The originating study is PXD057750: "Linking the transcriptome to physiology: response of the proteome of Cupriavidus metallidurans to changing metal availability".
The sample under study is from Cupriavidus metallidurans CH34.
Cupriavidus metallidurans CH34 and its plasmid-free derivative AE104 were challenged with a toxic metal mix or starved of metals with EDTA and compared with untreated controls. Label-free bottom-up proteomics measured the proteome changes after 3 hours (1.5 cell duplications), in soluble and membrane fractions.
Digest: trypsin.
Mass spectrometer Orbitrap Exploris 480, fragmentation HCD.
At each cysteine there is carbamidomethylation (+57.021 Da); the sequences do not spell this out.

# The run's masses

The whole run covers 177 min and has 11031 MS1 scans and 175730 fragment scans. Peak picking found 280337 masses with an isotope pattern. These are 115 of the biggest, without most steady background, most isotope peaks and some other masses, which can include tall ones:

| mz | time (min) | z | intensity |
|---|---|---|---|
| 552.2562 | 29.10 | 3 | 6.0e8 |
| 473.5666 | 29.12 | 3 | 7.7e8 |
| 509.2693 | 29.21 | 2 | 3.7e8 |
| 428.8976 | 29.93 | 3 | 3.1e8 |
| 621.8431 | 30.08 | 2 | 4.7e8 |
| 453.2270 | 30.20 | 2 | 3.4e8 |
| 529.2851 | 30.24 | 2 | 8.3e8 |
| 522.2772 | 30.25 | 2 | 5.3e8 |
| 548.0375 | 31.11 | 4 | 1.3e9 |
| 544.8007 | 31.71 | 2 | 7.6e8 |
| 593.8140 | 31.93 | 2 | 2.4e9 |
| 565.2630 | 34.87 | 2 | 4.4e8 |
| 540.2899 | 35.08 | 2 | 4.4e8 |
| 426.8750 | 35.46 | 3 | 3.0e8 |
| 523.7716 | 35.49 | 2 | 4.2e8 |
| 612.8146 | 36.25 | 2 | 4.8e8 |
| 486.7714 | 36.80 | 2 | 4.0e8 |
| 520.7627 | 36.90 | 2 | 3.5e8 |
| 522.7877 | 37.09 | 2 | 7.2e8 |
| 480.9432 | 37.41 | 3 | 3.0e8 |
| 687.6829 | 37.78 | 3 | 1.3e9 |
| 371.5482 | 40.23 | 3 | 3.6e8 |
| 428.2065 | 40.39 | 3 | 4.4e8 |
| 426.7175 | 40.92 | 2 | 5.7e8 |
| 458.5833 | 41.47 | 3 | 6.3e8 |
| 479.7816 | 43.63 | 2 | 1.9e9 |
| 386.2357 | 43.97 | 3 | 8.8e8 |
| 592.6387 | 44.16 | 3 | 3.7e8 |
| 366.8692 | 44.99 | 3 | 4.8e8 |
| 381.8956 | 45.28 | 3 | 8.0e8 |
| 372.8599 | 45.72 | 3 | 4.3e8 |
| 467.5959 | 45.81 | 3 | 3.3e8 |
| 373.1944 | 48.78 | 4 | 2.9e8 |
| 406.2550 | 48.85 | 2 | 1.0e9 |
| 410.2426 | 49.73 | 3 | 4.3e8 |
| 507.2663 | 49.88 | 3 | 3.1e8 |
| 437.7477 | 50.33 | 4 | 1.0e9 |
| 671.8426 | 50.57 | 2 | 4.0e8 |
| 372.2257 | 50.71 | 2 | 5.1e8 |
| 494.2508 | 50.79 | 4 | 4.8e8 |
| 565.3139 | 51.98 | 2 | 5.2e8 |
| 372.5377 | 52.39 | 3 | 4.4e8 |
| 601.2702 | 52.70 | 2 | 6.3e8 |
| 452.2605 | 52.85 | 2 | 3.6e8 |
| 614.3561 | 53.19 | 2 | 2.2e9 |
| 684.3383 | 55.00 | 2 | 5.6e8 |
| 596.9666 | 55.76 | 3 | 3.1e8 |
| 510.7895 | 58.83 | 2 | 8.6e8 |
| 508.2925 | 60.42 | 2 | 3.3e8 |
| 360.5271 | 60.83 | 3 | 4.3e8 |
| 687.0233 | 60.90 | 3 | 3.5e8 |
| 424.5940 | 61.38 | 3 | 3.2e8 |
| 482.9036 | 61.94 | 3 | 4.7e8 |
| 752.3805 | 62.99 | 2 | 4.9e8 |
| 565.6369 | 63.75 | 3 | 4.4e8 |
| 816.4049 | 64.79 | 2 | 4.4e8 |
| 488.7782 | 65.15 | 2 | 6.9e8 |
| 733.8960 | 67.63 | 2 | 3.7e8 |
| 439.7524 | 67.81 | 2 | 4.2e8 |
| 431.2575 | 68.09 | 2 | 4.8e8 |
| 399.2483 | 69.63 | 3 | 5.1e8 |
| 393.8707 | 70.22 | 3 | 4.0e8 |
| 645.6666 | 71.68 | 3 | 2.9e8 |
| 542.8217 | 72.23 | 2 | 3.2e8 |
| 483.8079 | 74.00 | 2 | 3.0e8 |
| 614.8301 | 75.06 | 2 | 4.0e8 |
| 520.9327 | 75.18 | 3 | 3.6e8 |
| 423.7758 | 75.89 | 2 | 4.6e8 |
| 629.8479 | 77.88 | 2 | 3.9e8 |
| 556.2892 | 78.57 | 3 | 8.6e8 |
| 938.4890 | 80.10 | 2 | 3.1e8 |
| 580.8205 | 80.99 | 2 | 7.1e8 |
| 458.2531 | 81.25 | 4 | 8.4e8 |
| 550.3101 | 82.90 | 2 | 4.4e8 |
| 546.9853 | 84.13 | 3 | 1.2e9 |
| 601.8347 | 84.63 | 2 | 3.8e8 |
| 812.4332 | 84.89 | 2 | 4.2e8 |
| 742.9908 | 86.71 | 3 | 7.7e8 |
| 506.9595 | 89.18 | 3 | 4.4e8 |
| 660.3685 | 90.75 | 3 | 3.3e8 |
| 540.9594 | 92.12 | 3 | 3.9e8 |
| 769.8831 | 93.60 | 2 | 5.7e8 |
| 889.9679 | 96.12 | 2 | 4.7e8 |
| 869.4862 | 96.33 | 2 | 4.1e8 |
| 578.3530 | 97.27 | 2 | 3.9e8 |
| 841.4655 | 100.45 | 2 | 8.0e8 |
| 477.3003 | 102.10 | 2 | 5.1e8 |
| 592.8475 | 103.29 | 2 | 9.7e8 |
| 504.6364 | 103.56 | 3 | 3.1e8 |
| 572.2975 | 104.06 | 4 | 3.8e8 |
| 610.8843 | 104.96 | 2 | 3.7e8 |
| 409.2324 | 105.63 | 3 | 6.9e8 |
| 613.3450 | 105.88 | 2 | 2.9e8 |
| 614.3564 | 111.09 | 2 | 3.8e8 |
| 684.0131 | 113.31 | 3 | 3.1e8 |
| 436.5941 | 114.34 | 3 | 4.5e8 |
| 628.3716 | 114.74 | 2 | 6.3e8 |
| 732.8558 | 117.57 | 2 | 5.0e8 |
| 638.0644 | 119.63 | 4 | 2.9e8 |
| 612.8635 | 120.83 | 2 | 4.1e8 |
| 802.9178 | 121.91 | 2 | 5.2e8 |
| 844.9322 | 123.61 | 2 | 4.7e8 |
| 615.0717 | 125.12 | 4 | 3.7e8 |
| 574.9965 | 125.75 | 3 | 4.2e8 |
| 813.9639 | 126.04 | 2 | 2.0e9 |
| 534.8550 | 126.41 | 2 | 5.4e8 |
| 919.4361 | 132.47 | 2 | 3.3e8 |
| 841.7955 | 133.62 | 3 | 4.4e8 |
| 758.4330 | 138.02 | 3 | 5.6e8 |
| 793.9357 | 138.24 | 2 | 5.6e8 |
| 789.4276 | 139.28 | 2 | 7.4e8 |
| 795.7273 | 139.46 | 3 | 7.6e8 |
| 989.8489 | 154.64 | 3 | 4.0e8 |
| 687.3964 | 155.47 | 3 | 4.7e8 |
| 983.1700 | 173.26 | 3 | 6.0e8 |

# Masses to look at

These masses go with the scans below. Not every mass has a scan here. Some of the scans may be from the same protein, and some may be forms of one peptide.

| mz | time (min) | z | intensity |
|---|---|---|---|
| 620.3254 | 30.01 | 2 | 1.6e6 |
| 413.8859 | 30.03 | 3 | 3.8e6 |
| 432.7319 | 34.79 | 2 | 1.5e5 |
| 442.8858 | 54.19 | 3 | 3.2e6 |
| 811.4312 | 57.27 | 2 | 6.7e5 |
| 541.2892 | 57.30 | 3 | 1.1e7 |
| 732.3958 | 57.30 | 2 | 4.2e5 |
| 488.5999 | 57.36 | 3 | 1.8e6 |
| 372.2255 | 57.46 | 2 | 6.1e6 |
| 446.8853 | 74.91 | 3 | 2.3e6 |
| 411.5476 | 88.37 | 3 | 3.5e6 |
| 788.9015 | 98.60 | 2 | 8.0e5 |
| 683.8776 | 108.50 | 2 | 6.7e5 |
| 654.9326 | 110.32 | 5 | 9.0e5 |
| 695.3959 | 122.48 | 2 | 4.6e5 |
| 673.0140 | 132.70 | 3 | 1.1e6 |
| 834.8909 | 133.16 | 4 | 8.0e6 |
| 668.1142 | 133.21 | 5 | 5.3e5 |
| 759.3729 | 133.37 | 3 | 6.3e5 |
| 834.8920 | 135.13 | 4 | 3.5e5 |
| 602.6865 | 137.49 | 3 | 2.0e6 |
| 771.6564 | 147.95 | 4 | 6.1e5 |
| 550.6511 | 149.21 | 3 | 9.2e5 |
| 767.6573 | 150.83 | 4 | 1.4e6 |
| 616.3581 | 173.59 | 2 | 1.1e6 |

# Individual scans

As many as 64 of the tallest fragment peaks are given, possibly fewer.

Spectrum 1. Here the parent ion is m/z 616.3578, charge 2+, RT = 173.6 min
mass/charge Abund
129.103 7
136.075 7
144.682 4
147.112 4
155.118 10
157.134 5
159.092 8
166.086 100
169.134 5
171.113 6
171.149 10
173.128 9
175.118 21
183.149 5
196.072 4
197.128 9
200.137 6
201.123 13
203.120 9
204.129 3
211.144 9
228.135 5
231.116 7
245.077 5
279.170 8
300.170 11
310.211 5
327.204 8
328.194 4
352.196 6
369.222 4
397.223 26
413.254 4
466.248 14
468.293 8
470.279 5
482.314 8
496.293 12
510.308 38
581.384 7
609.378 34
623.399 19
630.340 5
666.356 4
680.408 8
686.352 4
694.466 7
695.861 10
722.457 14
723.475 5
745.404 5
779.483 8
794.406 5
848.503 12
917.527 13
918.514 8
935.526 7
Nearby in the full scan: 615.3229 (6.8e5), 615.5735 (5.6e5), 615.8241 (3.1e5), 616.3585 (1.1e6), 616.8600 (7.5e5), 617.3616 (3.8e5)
Fragment annotation: 166.086 = y1; 279.170 = y2; 197.128 = b2; 310.211 = b3; 496.293 = b4; 609.378 = b5; 722.457 = b6; 779.483 = b7; 848.503 = b8-H2O; 935.526 = b9-H2O; 169.134 = a2; 581.384 = a5; 694.466 = a6; 397.223 = PLW internal; 413.254 = LWL internal; 470.279 = WLLG internal; 510.308 = PLWL internal; 680.408 = PLWLLG internal; 159.092 = immonium W
Peptide: VPLWLLGSSLF
Est. probability: 99%
Protein: Luciferase-like monooxygenase (Rmet_5936, Q1LAN1)

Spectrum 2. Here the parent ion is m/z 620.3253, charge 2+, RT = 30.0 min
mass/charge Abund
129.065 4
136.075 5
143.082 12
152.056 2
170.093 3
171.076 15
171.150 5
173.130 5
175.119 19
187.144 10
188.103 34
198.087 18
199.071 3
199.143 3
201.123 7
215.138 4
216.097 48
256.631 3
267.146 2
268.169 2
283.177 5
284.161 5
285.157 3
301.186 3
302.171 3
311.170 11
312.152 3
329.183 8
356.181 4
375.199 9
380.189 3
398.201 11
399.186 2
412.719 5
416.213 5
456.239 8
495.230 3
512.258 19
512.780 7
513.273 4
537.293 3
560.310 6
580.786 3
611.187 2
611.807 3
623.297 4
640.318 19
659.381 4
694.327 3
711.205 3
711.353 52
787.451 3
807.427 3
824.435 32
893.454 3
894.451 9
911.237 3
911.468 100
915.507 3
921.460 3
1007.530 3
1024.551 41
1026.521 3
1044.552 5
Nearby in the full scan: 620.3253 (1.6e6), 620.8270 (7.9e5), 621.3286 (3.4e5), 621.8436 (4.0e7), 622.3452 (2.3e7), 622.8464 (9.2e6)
Fragment annotation: 175.119 = y1; 375.199 = y3; 512.258 = y4; 640.318 = y5; 711.353 = y6; 356.181 = y6++; 824.435 = y7; 412.719 = y7++; 911.468 = y8; 456.239 = y8++; 1024.551 = y9; 512.780 = y9++; 216.097 = b2; 329.183 = b3; 416.213 = b4; 495.230 = y4-NH3; 694.327 = y6-NH3; 893.454 = y8-H2O; 894.451 = y8-NH3; 1007.530 = y9-NH3; 198.087 = b2-H2O; 199.071 = b2-NH3; 311.170 = b3-H2O; 312.152 = b3-NH3; 398.201 = b4-H2O; 399.186 = b4-NH3; 188.103 = a2; 301.186 = a3; 611.807 = p-NH3++; 173.130 = LS-CO internal; 187.144 = TL-CO internal; 201.123 = LS internal; 215.138 = TL internal; 284.161 = TLS-H2O internal; 302.171 = TLS internal
Peptide: NTLSLAQHAER
Est. probability: 99%
Protein: Luciferase-like monooxygenase (Rmet_5936, Q1LAN1)

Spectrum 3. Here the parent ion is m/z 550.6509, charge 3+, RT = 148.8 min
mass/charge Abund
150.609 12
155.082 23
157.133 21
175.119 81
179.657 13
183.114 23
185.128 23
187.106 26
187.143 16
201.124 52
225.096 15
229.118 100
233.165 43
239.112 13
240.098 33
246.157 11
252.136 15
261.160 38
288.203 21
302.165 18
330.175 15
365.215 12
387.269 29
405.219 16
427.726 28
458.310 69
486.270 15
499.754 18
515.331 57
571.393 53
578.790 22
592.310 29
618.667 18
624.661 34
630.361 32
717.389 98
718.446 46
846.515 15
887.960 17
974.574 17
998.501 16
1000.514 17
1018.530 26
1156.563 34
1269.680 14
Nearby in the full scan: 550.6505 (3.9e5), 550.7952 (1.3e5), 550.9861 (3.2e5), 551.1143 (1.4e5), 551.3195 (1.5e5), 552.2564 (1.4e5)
Fragment annotation: 175.119 = y1; 387.269 = y3; 458.310 = y4; 571.393 = y5; 846.515 = y7; 974.574 = y8; 261.160 = b2; 330.175 = b3-H2O; 233.165 = a2
Peptide: LFSSLQQQFLALVR
Est. probability: 99%
Protein: Luciferase-like monooxygenase (Rmet_5936, Q1LAN1)

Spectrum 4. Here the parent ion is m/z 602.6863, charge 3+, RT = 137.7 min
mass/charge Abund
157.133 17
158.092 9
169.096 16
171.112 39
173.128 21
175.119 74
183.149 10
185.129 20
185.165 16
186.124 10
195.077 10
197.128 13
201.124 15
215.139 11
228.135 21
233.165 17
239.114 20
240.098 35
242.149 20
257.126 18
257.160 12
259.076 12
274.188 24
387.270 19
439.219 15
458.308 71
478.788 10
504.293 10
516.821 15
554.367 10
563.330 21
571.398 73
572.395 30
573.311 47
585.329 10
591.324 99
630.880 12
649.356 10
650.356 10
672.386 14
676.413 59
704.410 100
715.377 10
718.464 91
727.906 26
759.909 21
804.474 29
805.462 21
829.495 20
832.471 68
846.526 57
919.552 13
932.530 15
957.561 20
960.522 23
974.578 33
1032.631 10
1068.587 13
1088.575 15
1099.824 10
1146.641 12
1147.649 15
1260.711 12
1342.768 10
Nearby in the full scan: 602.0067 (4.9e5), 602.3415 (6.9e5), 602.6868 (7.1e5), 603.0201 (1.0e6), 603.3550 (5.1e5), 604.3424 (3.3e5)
Relative to scan 3, this peptide measures about 156.11 Da heavier. The peaks in common include that scan's y1, y3, y4, y5, y7 and y8.
Fragment annotation: 175.119 = y1; 274.188 = y2; 387.270 = y3; 458.308 = y4; 571.398 = y5; 718.464 = y6; 846.526 = y7; 974.578 = y8; 504.293 = b4; 591.324 = b5; 704.410 = b6; 832.471 = b7; 960.522 = b8; 1088.575 = b9; 158.092 = y1-NH3; 257.160 = y2-NH3; 554.367 = y5-NH3; 829.495 = y7-NH3; 957.561 = y8-NH3; 573.311 = b5-H2O; 563.330 = a5; 676.413 = a6; 804.474 = a7; 932.530 = a8; 157.133 = LA-CO internal; 173.128 = SL-CO internal; 185.129 = LA internal; 201.124 = SL internal; 242.149 = LQ internal; 257.126 = QQ internal
Peptide: RLFSSLQQQFLALVR
Est. probability: 99%
Protein: Luciferase-like monooxygenase (Rmet_5936, Q1LAN1)

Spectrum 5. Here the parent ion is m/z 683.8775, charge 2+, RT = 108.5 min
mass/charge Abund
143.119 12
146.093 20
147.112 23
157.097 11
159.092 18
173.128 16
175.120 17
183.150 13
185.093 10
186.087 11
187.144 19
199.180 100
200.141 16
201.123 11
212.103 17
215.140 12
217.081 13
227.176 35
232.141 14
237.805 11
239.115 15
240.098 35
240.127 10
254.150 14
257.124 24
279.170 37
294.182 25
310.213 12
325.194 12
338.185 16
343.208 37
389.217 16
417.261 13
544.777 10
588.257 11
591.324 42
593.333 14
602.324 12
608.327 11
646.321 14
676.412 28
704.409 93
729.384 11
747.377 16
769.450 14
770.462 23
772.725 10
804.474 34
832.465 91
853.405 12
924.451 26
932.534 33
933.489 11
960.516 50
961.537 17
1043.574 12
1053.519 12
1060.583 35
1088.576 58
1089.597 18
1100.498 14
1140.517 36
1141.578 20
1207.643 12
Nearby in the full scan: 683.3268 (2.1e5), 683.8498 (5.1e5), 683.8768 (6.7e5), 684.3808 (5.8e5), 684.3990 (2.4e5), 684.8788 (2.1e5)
Against scan 4, this peptide measures about 439.30 Da lighter. Shared peaks include scan 4's b5, b6, b7, b8 and b9. Shifted by that mass: scan 4's y6 to 279.170 (y2 here).
Fragment annotation: 279.170 = y2; 417.261 = b3; 591.324 = b5; 704.409 = b6; 832.465 = b7; 960.516 = b8; 1088.576 = b9; 389.217 = y3-H2O; 646.321 = y5-NH3; 676.412 = a6; 804.474 = a7; 932.534 = a8; 1060.583 = a9
Peptide: RLFSSLQQQFL
Est. probability: 99%
Protein: Luciferase-like monooxygenase (Rmet_5936, Q1LAN1)

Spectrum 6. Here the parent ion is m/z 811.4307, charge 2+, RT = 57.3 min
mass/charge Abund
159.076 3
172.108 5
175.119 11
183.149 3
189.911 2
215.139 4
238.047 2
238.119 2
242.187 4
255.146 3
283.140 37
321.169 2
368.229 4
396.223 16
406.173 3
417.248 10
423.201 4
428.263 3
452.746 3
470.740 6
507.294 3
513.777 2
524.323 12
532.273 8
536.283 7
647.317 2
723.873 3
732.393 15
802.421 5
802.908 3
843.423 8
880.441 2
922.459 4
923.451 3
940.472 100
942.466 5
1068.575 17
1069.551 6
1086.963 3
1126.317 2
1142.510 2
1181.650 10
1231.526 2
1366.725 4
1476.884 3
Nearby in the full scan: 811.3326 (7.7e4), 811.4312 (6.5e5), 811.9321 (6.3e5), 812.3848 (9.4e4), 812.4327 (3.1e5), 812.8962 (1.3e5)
Fragment annotation: 175.119 = y1; 417.248 = y3; 532.273 = y4; 843.423 = y7; 940.472 = y8; 470.740 = y8++; 1068.575 = y9; 1181.650 = y10; 1366.725 = y12; 732.393 = y13++; 159.076 = b2; 922.459 = y8-H2O; 923.451 = y8-NH3; 723.873 = y13-NH3++; 238.119 = b3-H2O; 423.201 = b5-H2O; 536.283 = b6-H2O; 802.421 = p-H2O++; 802.908 = p-NH3++; 242.187 = LK internal; 283.140 = PGQ internal; 396.223 = PGQL internal
Peptide: GTPGQLKPPVDDIER
Est. probability: 99%
Protein: Luciferase-like monooxygenase (Rmet_5936, Q1LAN1)

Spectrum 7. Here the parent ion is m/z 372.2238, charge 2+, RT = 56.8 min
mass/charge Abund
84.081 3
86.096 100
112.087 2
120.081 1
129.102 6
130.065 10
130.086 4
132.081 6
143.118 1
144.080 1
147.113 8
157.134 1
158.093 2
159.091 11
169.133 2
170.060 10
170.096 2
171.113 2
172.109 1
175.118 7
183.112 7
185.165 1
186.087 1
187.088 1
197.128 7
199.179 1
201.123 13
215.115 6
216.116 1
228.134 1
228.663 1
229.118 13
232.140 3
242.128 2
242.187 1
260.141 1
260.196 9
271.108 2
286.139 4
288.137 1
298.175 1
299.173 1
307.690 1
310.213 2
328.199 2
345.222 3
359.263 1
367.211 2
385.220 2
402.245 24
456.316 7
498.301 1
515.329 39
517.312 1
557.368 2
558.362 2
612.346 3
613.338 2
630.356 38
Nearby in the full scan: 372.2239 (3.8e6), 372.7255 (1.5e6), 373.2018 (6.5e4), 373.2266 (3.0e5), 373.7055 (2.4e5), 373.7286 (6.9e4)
Fragment annotation: 175.118 = y1; 232.140 = y2; 345.222 = y3; 402.245 = y4; 515.329 = y5; 630.356 = y6; 229.118 = b2; 158.093 = y1-NH3; 215.115 = y2-NH3; 328.199 = y3-NH3; 385.220 = y4-NH3; 498.301 = y5-NH3; 612.346 = y6-H2O; 201.123 = a2; 143.118 = LG-CO internal; 171.113 = LG internal; 228.134 = GLG internal; 286.139 = DLG internal; 86.096 = immonium L/I; 112.087 = immonium R-NH3
Peptide: IDLGLGR
Est. probability: 98%
Protein: Luciferase-like monooxygenase (Rmet_5936, Q1LAN1)

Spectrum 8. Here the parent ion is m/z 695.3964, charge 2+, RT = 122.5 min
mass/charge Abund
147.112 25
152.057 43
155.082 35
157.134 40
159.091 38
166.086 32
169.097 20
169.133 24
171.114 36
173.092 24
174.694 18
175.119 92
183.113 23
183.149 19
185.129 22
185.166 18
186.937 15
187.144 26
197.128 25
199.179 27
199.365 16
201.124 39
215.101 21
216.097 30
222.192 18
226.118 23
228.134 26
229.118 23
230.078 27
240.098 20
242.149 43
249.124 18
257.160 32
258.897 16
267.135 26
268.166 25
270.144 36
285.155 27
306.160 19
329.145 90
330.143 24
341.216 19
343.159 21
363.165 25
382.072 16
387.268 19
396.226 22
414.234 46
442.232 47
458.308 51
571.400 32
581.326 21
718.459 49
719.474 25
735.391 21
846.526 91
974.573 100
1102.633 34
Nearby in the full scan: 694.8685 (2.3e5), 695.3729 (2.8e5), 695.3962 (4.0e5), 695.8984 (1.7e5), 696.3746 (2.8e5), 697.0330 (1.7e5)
Relative to scan 3, this peptide measures about 260.15 Da lighter. Recurring here: scan 3's y1, y3, y4, y7 and y8.
Fragment annotation: 175.119 = y1; 387.268 = y3; 458.308 = y4; 718.459 = y6; 846.526 = y7; 974.573 = y8; 1102.633 = y9; 257.160 = y2-NH3; 270.144 = b3-H2O
Peptide: SSLQQQFLALVR
Est. probability: 98%
Protein: Luciferase-like monooxygenase (Rmet_5936, Q1LAN1)

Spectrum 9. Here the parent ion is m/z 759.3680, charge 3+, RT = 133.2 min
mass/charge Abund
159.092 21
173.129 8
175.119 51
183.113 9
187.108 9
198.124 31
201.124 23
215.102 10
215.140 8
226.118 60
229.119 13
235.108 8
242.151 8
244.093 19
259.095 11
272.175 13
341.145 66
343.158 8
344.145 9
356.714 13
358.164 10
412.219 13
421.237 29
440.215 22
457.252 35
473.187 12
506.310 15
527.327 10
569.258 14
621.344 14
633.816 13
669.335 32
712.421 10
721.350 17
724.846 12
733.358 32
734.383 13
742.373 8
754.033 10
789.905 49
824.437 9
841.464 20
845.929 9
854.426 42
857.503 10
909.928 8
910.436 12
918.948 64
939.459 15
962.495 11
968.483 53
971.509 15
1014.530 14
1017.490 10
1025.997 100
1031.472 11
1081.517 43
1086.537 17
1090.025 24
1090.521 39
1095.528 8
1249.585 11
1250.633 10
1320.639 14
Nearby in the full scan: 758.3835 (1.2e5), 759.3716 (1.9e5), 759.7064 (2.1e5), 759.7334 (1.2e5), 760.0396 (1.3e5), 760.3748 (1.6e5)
Fragment annotation: 175.119 = y1; 457.252 = y4; 712.421 = y6; 356.714 = y6++; 841.464 = y7; 421.237 = y7++; 633.816 = y10++; 669.335 = y11++; 733.358 = y12++; 789.905 = y13++; 854.426 = y14++; 918.948 = y15++; 968.483 = y16++; 1025.997 = y17++; 1090.025 = y18++; 226.118 = b2; 341.145 = b3; 440.215 = b4; 569.258 = b5; 910.436 = b15++; 824.437 = y7-NH3; 1086.537 = y9-NH3; 1320.639 = y11-NH3; 724.846 = y12-NH3++; 1017.490 = y17-NH3++; 1081.517 = y18-NH3++; 198.124 = a2; 412.219 = a4; 187.108 = DV-CO internal; 201.124 = VE-CO internal; 215.102 = DV internal; 229.119 = VE internal; 235.108 = AY internal; 242.151 = LQ internal; 244.093 = QD internal; 259.095 = EE internal; 344.145 = DVE internal; 358.164 = VEE internal; 473.187 = DVEE internal; 1090.521 = y18++ M+1
Peptide: PQDVEELQAYFDEVRPGQR
Est. probability: 99%
Protein: Luciferase-like monooxygenase (Rmet_5936, Q1LAN1)

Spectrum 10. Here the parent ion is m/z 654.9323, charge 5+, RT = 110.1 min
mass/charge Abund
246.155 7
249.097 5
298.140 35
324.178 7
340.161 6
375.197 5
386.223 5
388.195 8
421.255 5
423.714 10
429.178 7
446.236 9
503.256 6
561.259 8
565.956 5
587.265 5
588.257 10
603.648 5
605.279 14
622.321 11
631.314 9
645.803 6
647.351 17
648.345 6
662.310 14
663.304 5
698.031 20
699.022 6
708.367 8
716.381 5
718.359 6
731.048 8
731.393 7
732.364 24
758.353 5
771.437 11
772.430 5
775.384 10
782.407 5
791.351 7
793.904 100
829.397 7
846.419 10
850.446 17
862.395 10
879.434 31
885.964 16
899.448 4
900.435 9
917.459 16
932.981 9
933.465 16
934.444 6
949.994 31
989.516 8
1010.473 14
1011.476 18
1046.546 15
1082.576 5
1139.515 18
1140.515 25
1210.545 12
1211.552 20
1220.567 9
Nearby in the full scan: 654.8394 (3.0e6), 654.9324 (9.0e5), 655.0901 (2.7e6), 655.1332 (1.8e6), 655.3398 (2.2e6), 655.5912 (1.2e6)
Fragment annotation: 246.155 = y2; 375.197 = y3; 446.236 = y4; 561.259 = y5; 662.310 = y6; 791.351 = y7; 862.395 = y8; 732.364 = y14++; 718.359 = b6; 846.419 = b7; 423.714 = b7++; 782.407 = b13++; 932.981 = b16++; 622.321 = b16+++; 989.516 = b17++; 1046.546 = b18++; 698.031 = b18+++; 731.048 = b19+++; 388.195 = b3-NH3; 829.397 = b7-NH3
Peptide: TFRPSEQLDRPHVMLGLNVFAAETDAEAR
Est. probability: 99%
Protein: Luciferase-like monooxygenase (Rmet_5936, Q1LAN1)
Likely interfering peptide: QHPGNALGAALPLRPEDMTPEFVR, charge 4, m/z 654.84; its peaks: 421.255 = y3; 605.279 = b6; 647.351 = y5; 775.384 = b8; 879.434 = y7; 917.459 = b10; 1220.567 = y10

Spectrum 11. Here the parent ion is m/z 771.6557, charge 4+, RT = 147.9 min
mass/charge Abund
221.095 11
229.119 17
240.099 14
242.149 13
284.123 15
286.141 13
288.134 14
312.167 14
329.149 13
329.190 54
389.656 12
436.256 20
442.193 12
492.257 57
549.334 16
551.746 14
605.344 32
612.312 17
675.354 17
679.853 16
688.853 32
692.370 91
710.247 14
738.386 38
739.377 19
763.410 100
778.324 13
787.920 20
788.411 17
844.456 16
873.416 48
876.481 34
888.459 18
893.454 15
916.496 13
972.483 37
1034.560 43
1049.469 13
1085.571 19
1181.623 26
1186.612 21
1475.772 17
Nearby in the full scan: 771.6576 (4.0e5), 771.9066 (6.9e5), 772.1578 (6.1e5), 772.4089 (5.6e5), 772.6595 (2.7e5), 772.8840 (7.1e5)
Fragment annotation: 329.190 = y3; 492.257 = y4; 605.344 = y5; 692.370 = y6; 763.410 = y7; 1034.560 = y10; 1181.623 = y11; 688.853 = b14++; 1475.772 = b15; 738.386 = b15++; 787.920 = b16++; 312.167 = y3-NH3; 679.853 = b14-H2O++
Peptide: VGSGGIM(+15.99)LPNHSPLVVAEQFGTLASLYPGR
Est. probability: 90%
Protein: Luciferase-like monooxygenase (Rmet_5936, Q1LAN1)

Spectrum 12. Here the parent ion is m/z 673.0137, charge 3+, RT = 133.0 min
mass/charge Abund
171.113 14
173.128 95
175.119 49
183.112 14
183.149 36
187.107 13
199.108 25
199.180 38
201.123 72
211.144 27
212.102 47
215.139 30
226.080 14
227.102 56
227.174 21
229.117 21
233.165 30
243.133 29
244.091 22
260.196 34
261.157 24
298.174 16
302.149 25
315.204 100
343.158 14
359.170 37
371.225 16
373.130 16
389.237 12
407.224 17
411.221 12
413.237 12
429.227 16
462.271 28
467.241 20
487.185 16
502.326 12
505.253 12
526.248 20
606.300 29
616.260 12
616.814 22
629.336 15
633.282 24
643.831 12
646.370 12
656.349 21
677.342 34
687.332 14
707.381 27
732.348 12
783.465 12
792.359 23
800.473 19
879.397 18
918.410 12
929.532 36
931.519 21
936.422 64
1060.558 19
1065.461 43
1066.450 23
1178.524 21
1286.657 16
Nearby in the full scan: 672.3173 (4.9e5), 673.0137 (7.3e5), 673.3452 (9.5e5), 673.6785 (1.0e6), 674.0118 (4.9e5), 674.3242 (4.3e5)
Fragment annotation: 175.119 = y1; 505.253 = y4; 606.300 = y5; 677.342 = y6; 792.359 = y7; 879.397 = y8; 936.422 = y9; 1065.461 = y10; 1178.524 = y11; 201.123 = b2; 429.227 = b4; 918.410 = y9-H2O; 183.112 = b2-H2O; 411.221 = b4-H2O; 173.128 = a2; 298.174 = LSP internal; 413.237 = IIEG internal
Peptide: SLLDLSPIIEGSDATQAMR
Est. probability: 99%
Protein: Luciferase-like monooxygenase (Rmet_5936, Q1LAN1)

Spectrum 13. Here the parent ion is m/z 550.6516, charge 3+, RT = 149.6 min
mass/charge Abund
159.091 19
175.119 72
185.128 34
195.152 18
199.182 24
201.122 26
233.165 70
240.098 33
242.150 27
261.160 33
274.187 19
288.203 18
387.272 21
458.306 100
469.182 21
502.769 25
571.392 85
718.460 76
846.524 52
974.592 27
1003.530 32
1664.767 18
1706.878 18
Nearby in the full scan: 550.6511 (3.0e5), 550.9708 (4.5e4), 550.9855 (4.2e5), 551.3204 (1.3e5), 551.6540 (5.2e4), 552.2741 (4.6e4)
The same precursor as scan 3. Recurring here: scan 3's b2, y1, y3, y4, y5 and y7.
Fragment annotation: 175.119 = y1; 274.187 = y2; 387.272 = y3; 458.306 = y4; 571.392 = y5; 718.460 = y6; 846.524 = y7; 261.160 = b2; 233.165 = a2; 185.128 = LA internal; 201.122 = SL internal; 242.150 = LQ internal
Peptide: LFSSLQQQFLALVR
Est. probability: 99%
Protein: Luciferase-like monooxygenase (Rmet_5936, Q1LAN1)

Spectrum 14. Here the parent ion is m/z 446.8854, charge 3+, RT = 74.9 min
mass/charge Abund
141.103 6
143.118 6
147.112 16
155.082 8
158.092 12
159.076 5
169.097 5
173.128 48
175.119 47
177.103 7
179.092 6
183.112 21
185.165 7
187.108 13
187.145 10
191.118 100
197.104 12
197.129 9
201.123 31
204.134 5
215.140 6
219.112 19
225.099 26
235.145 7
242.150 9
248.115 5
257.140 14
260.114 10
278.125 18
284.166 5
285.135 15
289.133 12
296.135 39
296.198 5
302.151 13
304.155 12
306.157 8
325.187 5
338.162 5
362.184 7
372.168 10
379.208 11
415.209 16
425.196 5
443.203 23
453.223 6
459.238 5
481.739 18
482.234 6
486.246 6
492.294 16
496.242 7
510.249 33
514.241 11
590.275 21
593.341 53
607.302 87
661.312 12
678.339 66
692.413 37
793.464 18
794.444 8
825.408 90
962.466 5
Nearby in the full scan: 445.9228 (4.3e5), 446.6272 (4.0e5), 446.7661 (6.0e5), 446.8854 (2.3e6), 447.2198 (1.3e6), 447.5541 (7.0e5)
Fragment annotation: 175.119 = y1; 306.157 = y2; 453.223 = y3; 510.249 = y4; 607.302 = y5; 304.155 = y5++; 678.339 = y6; 825.408 = y7; 962.466 = y8; 481.739 = y8++; 219.112 = b2; 514.241 = b5; 661.312 = b6; 158.092 = y1-NH3; 289.133 = y2-NH3; 590.275 = y5-NH3; 191.118 = a2; 486.246 = a5; 141.103 = AP-CO internal; 155.082 = PG internal; 159.076 = AS internal; 169.097 = AP internal; 197.104 = SH-CO internal; 225.099 = SH internal; 257.140 = HF-CO internal; 278.125 = ASH-H2O internal; 285.135 = HF internal; 296.135 = ASH internal; 302.151 = PGF internal; 372.168 = SHF internal; 443.203 = FASH internal
Peptide: AFASHFAPGFMR
Est. probability: 99%
Protein: Luciferase-like monooxygenase (Rmet_5936, Q1LAN1)

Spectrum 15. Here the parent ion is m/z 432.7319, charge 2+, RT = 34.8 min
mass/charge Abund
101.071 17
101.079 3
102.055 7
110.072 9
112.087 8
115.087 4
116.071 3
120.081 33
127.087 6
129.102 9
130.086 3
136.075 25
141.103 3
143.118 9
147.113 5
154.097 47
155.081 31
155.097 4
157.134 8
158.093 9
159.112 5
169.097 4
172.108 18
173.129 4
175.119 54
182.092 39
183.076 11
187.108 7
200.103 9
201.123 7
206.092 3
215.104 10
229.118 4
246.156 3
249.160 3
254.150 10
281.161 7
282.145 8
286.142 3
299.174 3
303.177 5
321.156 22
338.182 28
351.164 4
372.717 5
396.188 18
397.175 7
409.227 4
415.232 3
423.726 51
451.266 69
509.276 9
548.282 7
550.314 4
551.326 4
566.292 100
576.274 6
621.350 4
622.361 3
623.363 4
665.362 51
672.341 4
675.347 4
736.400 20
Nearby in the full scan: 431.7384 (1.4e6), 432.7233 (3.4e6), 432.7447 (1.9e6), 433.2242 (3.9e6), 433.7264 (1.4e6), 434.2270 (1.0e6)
Fragment annotation: 175.119 = y1; 338.182 = y2; 451.266 = y3; 566.292 = y4; 665.362 = y5; 736.400 = y6; 200.103 = b2; 299.174 = b3; 158.093 = y1-NH3; 321.156 = y2-NH3; 548.282 = y4-H2O; 182.092 = b2-H2O; 183.076 = b2-NH3; 281.161 = b3-H2O; 282.145 = b3-NH3; 396.188 = b4-H2O; 397.175 = b4-NH3; 509.276 = b5-H2O; 672.341 = b6-H2O; 101.071 = a1; 172.108 = a2; 423.726 = p-H2O++; 187.108 = VD-CO internal; 201.123 = DL-CO internal; 215.104 = VD internal; 229.118 = DL internal; 286.142 = AVD internal; 112.087 = immonium R-NH3; 136.075 = immonium Y
Peptide: QAVDLYR
Est. probability: 99%
Protein: Luciferase-like monooxygenase (Rmet_5936, Q1LAN1)

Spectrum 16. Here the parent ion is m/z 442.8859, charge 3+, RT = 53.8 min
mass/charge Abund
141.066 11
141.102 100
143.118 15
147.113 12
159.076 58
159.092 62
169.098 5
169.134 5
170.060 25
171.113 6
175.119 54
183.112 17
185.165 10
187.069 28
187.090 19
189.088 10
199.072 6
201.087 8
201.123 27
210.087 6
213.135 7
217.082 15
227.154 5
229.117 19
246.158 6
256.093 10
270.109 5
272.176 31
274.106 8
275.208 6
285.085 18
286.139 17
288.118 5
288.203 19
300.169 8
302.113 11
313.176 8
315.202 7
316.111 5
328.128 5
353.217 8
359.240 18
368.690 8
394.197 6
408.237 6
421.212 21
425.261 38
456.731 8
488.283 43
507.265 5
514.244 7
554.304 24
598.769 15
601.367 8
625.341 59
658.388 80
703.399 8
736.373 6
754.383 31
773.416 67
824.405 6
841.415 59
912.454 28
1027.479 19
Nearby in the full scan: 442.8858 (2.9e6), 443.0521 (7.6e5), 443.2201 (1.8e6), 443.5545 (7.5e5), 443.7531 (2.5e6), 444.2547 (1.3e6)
Fragment annotation: 175.119 = y1; 288.203 = y2; 425.261 = y3; 213.135 = y3++; 554.304 = y4; 625.341 = y5; 313.176 = y5++; 754.383 = y6; 841.415 = y7; 421.212 = y7++; 912.454 = y8; 456.731 = y8++; 1027.479 = y9; 514.244 = y9++; 300.169 = b2; 408.237 = y3-NH3; 736.373 = y6-H2O; 368.690 = y6-H2O++; 598.769 = y10-NH3++; 272.176 = a2; 141.066 = AS-H2O internal; 159.076 = AS internal; 189.088 = SE-CO internal; 199.072 = SE-H2O internal; 201.087 = EA internal; 217.082 = SE internal; 270.109 = ASE-H2O internal; 288.118 = ASE internal; 302.113 = WD internal; 159.092 = immonium W
Peptide: LWDASEAEHIR
Est. probability: 99%
Protein: Luciferase-like monooxygenase (Rmet_5936, Q1LAN1)

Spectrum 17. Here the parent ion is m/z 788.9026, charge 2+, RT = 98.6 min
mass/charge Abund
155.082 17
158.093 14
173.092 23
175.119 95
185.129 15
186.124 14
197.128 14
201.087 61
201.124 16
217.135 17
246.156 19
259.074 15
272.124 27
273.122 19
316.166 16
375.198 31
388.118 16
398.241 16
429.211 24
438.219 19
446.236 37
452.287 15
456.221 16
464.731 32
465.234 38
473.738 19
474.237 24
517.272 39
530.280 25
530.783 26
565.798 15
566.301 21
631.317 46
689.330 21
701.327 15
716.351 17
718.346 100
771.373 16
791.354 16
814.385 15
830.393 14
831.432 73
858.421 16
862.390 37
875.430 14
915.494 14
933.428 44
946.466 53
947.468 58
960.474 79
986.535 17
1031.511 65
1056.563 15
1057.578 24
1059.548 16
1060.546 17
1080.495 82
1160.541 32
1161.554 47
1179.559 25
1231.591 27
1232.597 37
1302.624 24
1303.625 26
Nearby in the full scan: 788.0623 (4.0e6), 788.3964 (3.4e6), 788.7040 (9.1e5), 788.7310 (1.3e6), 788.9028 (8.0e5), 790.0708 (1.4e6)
Relative to scan 10, this peptide measures about 1693.83 Da lighter. Recurring here: scan 10's y2, y3, y4, y7 and y8.
Fragment annotation: 175.119 = y1; 246.156 = y2; 375.198 = y3; 446.236 = y4; 791.354 = y7; 862.390 = y8; 933.428 = y9; 1080.495 = y10; 1179.559 = y11; 398.241 = b4; 915.494 = b9; 158.093 = y1-NH3; 429.211 = y4-NH3; 1161.554 = y11-H2O; 272.124 = AAE internal
Peptide: LGLNVFAAETDAEAR
Est. probability: 99%
Protein: Luciferase-like monooxygenase (Rmet_5936, Q1LAN1)

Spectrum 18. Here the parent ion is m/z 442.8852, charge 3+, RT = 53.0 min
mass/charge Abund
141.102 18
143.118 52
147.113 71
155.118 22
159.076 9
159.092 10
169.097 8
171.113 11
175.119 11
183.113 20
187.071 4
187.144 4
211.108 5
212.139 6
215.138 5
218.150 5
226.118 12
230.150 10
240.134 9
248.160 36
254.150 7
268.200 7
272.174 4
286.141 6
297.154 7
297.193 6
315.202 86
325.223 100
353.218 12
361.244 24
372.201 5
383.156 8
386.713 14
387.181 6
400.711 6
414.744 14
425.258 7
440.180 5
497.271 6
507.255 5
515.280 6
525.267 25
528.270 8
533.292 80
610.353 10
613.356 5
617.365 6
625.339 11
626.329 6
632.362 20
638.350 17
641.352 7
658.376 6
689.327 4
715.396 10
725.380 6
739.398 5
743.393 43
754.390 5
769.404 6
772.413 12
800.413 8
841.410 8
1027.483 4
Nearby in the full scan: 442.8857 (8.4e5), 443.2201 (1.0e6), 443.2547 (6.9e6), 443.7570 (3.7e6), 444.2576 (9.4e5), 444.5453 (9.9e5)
Same precursor as scan 16. Recurring here: that scan's y1, y3, y5, y6, y7 and y9.
Fragment annotation: 175.119 = y1; 425.258 = y3; 625.339 = y5; 754.390 = y6; 841.410 = y7; 1027.483 = y9; 272.174 = a2; 159.092 = immonium W
Peptide: LWDASEAEHIR
Est. probability: 90%
Protein: Luciferase-like monooxygenase (Rmet_5936, Q1LAN1)

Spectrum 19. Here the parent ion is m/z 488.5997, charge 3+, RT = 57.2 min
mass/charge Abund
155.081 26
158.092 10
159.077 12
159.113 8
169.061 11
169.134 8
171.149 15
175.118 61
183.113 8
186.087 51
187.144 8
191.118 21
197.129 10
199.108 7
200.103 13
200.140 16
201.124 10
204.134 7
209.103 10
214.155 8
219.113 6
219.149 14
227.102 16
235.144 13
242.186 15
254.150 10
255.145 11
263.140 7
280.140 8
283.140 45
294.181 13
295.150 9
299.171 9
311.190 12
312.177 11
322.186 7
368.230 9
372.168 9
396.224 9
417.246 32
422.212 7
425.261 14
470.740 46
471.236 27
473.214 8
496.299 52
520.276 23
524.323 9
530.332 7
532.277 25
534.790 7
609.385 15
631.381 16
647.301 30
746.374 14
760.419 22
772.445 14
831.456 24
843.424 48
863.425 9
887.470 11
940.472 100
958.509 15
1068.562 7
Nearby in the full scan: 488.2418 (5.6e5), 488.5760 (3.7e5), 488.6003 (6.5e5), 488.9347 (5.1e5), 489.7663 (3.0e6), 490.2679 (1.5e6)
Compared with scan 6, this peptide measures about 158.07 Da lighter. Shared peaks include scan 6's y1, y3, y4, y7, y8, y8++ and y9.
Fragment annotation: 175.118 = y1; 417.246 = y3; 532.277 = y4; 647.301 = y5; 746.374 = y6; 843.424 = y7; 422.212 = y7++; 940.472 = y8; 470.740 = y8++; 1068.562 = y9; 534.790 = y9++; 155.081 = b2; 283.140 = b3; 396.224 = b4; 524.323 = b5; 311.190 = b6++; 158.092 = y1-NH3; 254.150 = b5-NH3++; 255.145 = a3; 368.230 = a4; 169.134 = PV-CO internal; 186.087 = GQ internal; 197.129 = PV internal; 242.186 = LK internal; 294.181 = PPV internal; 299.171 = GQL internal
Peptide: PGQLKPPVDDIER
Est. probability: 99%
Protein: Luciferase-like monooxygenase (Rmet_5936, Q1LAN1)

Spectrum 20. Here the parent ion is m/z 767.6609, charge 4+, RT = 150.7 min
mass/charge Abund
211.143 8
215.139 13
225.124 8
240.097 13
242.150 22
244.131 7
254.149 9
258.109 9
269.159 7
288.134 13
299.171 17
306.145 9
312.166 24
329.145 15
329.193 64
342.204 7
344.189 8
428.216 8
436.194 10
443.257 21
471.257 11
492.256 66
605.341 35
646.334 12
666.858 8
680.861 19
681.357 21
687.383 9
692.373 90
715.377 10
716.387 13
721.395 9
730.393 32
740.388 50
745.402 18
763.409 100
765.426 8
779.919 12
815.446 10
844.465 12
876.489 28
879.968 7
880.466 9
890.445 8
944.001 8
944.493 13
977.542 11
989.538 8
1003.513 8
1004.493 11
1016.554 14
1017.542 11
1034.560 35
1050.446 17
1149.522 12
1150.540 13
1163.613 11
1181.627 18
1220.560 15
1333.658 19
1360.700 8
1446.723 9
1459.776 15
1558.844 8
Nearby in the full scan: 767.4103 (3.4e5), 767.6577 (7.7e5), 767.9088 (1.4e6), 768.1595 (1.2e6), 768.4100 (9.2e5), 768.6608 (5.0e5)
Compared with scan 11, this peptide measures about 15.98 Da lighter. Recurring here: that scan's y3, y4, y5, y6, y7, y10 and y11. Shifted by that mass, divided by the ion's charge: scan 11's b14++ to 680.861, b15 to 1459.776, b15++ to 730.393, b16++ to 779.919.
Fragment annotation: 329.193 = y3; 492.256 = y4; 605.341 = y5; 692.373 = y6; 763.409 = y7; 876.489 = y8; 977.542 = y9; 1034.560 = y10; 1181.627 = y11; 244.131 = b3; 471.257 = b6; 715.377 = b8; 1360.700 = b14; 680.861 = b14++; 1459.776 = b15; 730.393 = b15++; 1558.844 = b16; 779.919 = b16++; 815.446 = b17++; 879.968 = b18++; 944.001 = b19++; 1017.542 = b20++; 312.166 = y3-NH3; 745.402 = y7-H2O; 1016.554 = y10-H2O; 1163.613 = y11-H2O; 646.334 = y12-H2O++; 721.395 = b15-H2O++; 687.383 = a8; 211.143 = LP internal; 215.139 = TL internal; 240.097 = EQ-H2O internal; 258.109 = EQ internal; 288.134 = FGT-H2O internal; 306.145 = FGT internal; 329.145 = AEQ internal; 428.216 = VAEQ internal; 436.194 = PNHS internal; 681.357 = b14++ M+1; 880.466 = b18++ M+1
Peptide: VGSGGIMLPNHSPLVVAEQFGTLASLYPGR
Est. probability: 90%
Protein: Luciferase-like monooxygenase (Rmet_5936, Q1LAN1)
Likely interfering peptide: LQGITLEVIIAVGHTDSFGSDK, charge 3, m/z 767.41; its peaks: 242.150 = b2; 299.171 = b3; 1050.446 = y10; 1149.522 = y11; 1220.560 = y12; 1446.723 = y14

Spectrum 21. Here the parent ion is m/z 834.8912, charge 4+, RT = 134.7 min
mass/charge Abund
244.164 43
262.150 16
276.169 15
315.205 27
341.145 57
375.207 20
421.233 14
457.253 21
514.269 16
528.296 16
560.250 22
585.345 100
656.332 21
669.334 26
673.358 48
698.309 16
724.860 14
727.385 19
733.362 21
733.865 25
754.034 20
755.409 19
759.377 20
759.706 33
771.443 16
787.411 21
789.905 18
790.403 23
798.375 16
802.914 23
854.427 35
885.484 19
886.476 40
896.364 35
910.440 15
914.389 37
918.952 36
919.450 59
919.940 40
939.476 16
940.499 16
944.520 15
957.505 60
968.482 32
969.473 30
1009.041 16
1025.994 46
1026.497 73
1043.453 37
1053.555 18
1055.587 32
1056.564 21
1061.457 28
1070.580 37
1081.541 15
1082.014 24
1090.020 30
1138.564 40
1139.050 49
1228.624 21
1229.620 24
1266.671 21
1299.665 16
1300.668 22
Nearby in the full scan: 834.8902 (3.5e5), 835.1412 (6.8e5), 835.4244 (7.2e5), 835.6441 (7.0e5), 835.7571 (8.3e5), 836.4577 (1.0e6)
Against scan 9, this peptide measures about 1060.45 Da heavier. The peaks in common include scan 9's y11++, y12++, y13++, y14++, y15++, y16++, y17++ and y18++.
Fragment annotation: 457.253 = y4; 421.233 = y7++; 669.334 = y11++; 733.362 = y12++; 789.905 = y13++; 854.427 = y14++; 918.952 = y15++; 968.482 = y16++; 1025.994 = y17++; 1090.020 = y18++; 1138.564 = y19++; 759.377 = y19+++; 914.389 = b9; 1061.457 = b10; 939.476 = y8-NH3; 724.860 = y12-NH3++; 910.440 = y15-NH3++; 896.364 = b9-H2O; 1043.453 = b10-H2O; 341.145 = PQD internal; 733.865 = y12++ M+1; 759.706 = y19+++ M+1; 790.403 = y13++ M+1; 919.450 = y15++ M+1; 1026.497 = y17++ M+1
Peptide: TLSHDSADSFPQDVEELQAYFDEVRPGQR
Est. probability: 90%
Protein: Luciferase-like monooxygenase (Rmet_5936, Q1LAN1)

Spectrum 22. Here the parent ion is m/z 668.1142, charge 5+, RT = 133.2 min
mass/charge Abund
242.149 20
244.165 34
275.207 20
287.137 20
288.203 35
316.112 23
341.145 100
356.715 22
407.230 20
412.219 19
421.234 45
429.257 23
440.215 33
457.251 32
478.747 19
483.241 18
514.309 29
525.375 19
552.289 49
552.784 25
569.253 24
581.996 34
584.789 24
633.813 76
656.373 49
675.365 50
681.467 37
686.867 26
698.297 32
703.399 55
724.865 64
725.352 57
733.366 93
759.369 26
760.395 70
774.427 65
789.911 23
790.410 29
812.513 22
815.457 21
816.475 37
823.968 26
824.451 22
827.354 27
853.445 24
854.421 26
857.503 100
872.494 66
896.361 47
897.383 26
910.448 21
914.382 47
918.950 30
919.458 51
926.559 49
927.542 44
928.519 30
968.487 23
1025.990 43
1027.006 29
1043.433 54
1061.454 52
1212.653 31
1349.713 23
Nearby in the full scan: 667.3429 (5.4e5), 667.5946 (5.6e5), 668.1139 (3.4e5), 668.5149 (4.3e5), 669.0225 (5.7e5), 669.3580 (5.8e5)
Same neutral mass as scan 21, at another charge, but 2 min earlier. Recurring here: scan 21's y7++, y12++, y13++, y14++, y15++, y16++, y17++ and y19+++.
Fragment annotation: 457.251 = y4; 356.715 = y6++; 421.234 = y7++; 478.747 = y8++; 552.289 = y9++; 633.813 = y10++; 733.366 = y12++; 789.911 = y13++; 854.421 = y14++; 918.950 = y15++; 968.487 = y16++; 1025.990 = y17++; 759.369 = y19+++; 827.354 = b8; 914.382 = b9; 1061.454 = b10; 824.451 = y7-NH3; 910.448 = y15-NH3++; 896.361 = b9-H2O; 1043.433 = b10-H2O; 341.145 = PQD internal; 440.215 = PQDV internal; 569.253 = PQDVE internal; 698.297 = PQDVEE internal; 790.410 = y13++ M+1; 919.458 = y15++ M+1
Peptide: TLSHDSADSFPQDVEELQAYFDEVRPGQR
Est. probability: 99%
Protein: Luciferase-like monooxygenase (Rmet_5936, Q1LAN1)

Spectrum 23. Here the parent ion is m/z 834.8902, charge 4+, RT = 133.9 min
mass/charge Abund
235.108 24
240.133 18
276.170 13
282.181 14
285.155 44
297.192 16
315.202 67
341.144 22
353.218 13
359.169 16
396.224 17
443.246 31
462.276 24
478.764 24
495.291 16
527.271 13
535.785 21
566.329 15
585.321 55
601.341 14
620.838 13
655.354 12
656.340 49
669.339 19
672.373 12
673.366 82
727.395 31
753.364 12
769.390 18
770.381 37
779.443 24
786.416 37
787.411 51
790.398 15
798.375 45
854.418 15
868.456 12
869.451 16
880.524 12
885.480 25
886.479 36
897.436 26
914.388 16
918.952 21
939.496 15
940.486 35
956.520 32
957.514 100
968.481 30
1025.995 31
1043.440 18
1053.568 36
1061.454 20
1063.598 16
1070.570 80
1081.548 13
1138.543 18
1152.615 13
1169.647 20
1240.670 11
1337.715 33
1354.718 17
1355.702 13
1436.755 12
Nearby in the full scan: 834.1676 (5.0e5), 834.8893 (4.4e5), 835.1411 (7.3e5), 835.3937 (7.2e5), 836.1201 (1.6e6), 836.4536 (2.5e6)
The same neutral mass as scan 22, at another charge. The peaks in common include scan 22's b9, b10, y14++, y15++, y16++ and y17++.
Fragment annotation: 669.339 = y11++; 854.418 = y14++; 918.952 = y15++; 968.481 = y16++; 1025.995 = y17++; 1138.543 = y19++; 914.388 = b9; 1061.454 = b10; 1043.440 = b10-H2O
Peptide: TLSHDSADSFPQDVEELQAYFDEVRPGQR
Est. probability: 90%
Protein: Luciferase-like monooxygenase (Rmet_5936, Q1LAN1)

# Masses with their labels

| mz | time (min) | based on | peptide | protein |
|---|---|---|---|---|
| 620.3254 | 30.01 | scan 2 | NTLSLAQHAER | Luciferase-like monooxygenase (Q1LAN1) |
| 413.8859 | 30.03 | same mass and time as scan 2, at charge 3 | NTLSLAQHAER | Luciferase-like monooxygenase (Q1LAN1) |
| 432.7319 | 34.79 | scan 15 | QAVDLYR | Luciferase-like monooxygenase (Q1LAN1) |
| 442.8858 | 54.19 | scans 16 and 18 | LWDASEAEHIR | Luciferase-like monooxygenase (Q1LAN1) |
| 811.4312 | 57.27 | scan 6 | GTPGQLKPPVDDIER | Luciferase-like monooxygenase (Q1LAN1) |
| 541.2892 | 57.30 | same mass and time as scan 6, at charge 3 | GTPGQLKPPVDDIER | Luciferase-like monooxygenase (Q1LAN1) |
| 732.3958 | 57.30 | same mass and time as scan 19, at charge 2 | PGQLKPPVDDIER | Luciferase-like monooxygenase (Q1LAN1) |
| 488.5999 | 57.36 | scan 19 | PGQLKPPVDDIER | Luciferase-like monooxygenase (Q1LAN1) |
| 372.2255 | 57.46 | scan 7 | IDLGLGR | Luciferase-like monooxygenase (Q1LAN1) |
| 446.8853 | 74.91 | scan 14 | AFASHFAPGFMR | Luciferase-like monooxygenase (Q1LAN1) |
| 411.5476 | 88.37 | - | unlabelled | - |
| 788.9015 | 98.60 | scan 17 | LGLNVFAAETDAEAR | Luciferase-like monooxygenase (Q1LAN1) |
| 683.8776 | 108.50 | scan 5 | RLFSSLQQQFL | Luciferase-like monooxygenase (Q1LAN1) |
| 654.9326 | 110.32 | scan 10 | TFRPSEQLDRPHVMLGLNVFAAETDAEAR | Luciferase-like monooxygenase (Q1LAN1) |
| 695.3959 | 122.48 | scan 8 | SSLQQQFLALVR | Luciferase-like monooxygenase (Q1LAN1) |
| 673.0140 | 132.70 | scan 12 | SLLDLSPIIEGSDATQAMR | Luciferase-like monooxygenase (Q1LAN1) |
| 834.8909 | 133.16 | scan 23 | TLSHDSADSFPQDVEELQAYFDEVRPGQR | Luciferase-like monooxygenase (Q1LAN1) |
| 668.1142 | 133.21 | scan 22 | TLSHDSADSFPQDVEELQAYFDEVRPGQR | Luciferase-like monooxygenase (Q1LAN1) |
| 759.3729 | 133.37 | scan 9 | PQDVEELQAYFDEVRPGQR | Luciferase-like monooxygenase (Q1LAN1) |
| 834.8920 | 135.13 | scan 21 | TLSHDSADSFPQDVEELQAYFDEVRPGQR | Luciferase-like monooxygenase (Q1LAN1) |
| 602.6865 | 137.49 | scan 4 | RLFSSLQQQFLALVR | Luciferase-like monooxygenase (Q1LAN1) |
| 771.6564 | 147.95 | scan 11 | VGSGGIM(+15.99)LPNHSPLVVAEQFGTLASLYPGR | Luciferase-like monooxygenase (Q1LAN1) |
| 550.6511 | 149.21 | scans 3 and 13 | LFSSLQQQFLALVR | Luciferase-like monooxygenase (Q1LAN1) |
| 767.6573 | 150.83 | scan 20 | VGSGGIMLPNHSPLVVAEQFGTLASLYPGR | Luciferase-like monooxygenase (Q1LAN1) |
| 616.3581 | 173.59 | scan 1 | VPLWLLGSSLF | Luciferase-like monooxygenase (Q1LAN1) |

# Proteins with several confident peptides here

- Scans 1, 2, 3, 4, 5, 6, 7, 8, 9, 10, 11, 12, 13, 14, 15, 16, 17, 18, 19, 20, 21, 22 and 23: 18 peptides of Luciferase-like monooxygenase (Rmet_5936, Q1LAN1). These scans cover residues 10-39, 77-113, 128-156, 167-177, 190-208 and 210-279 of its 343 residues.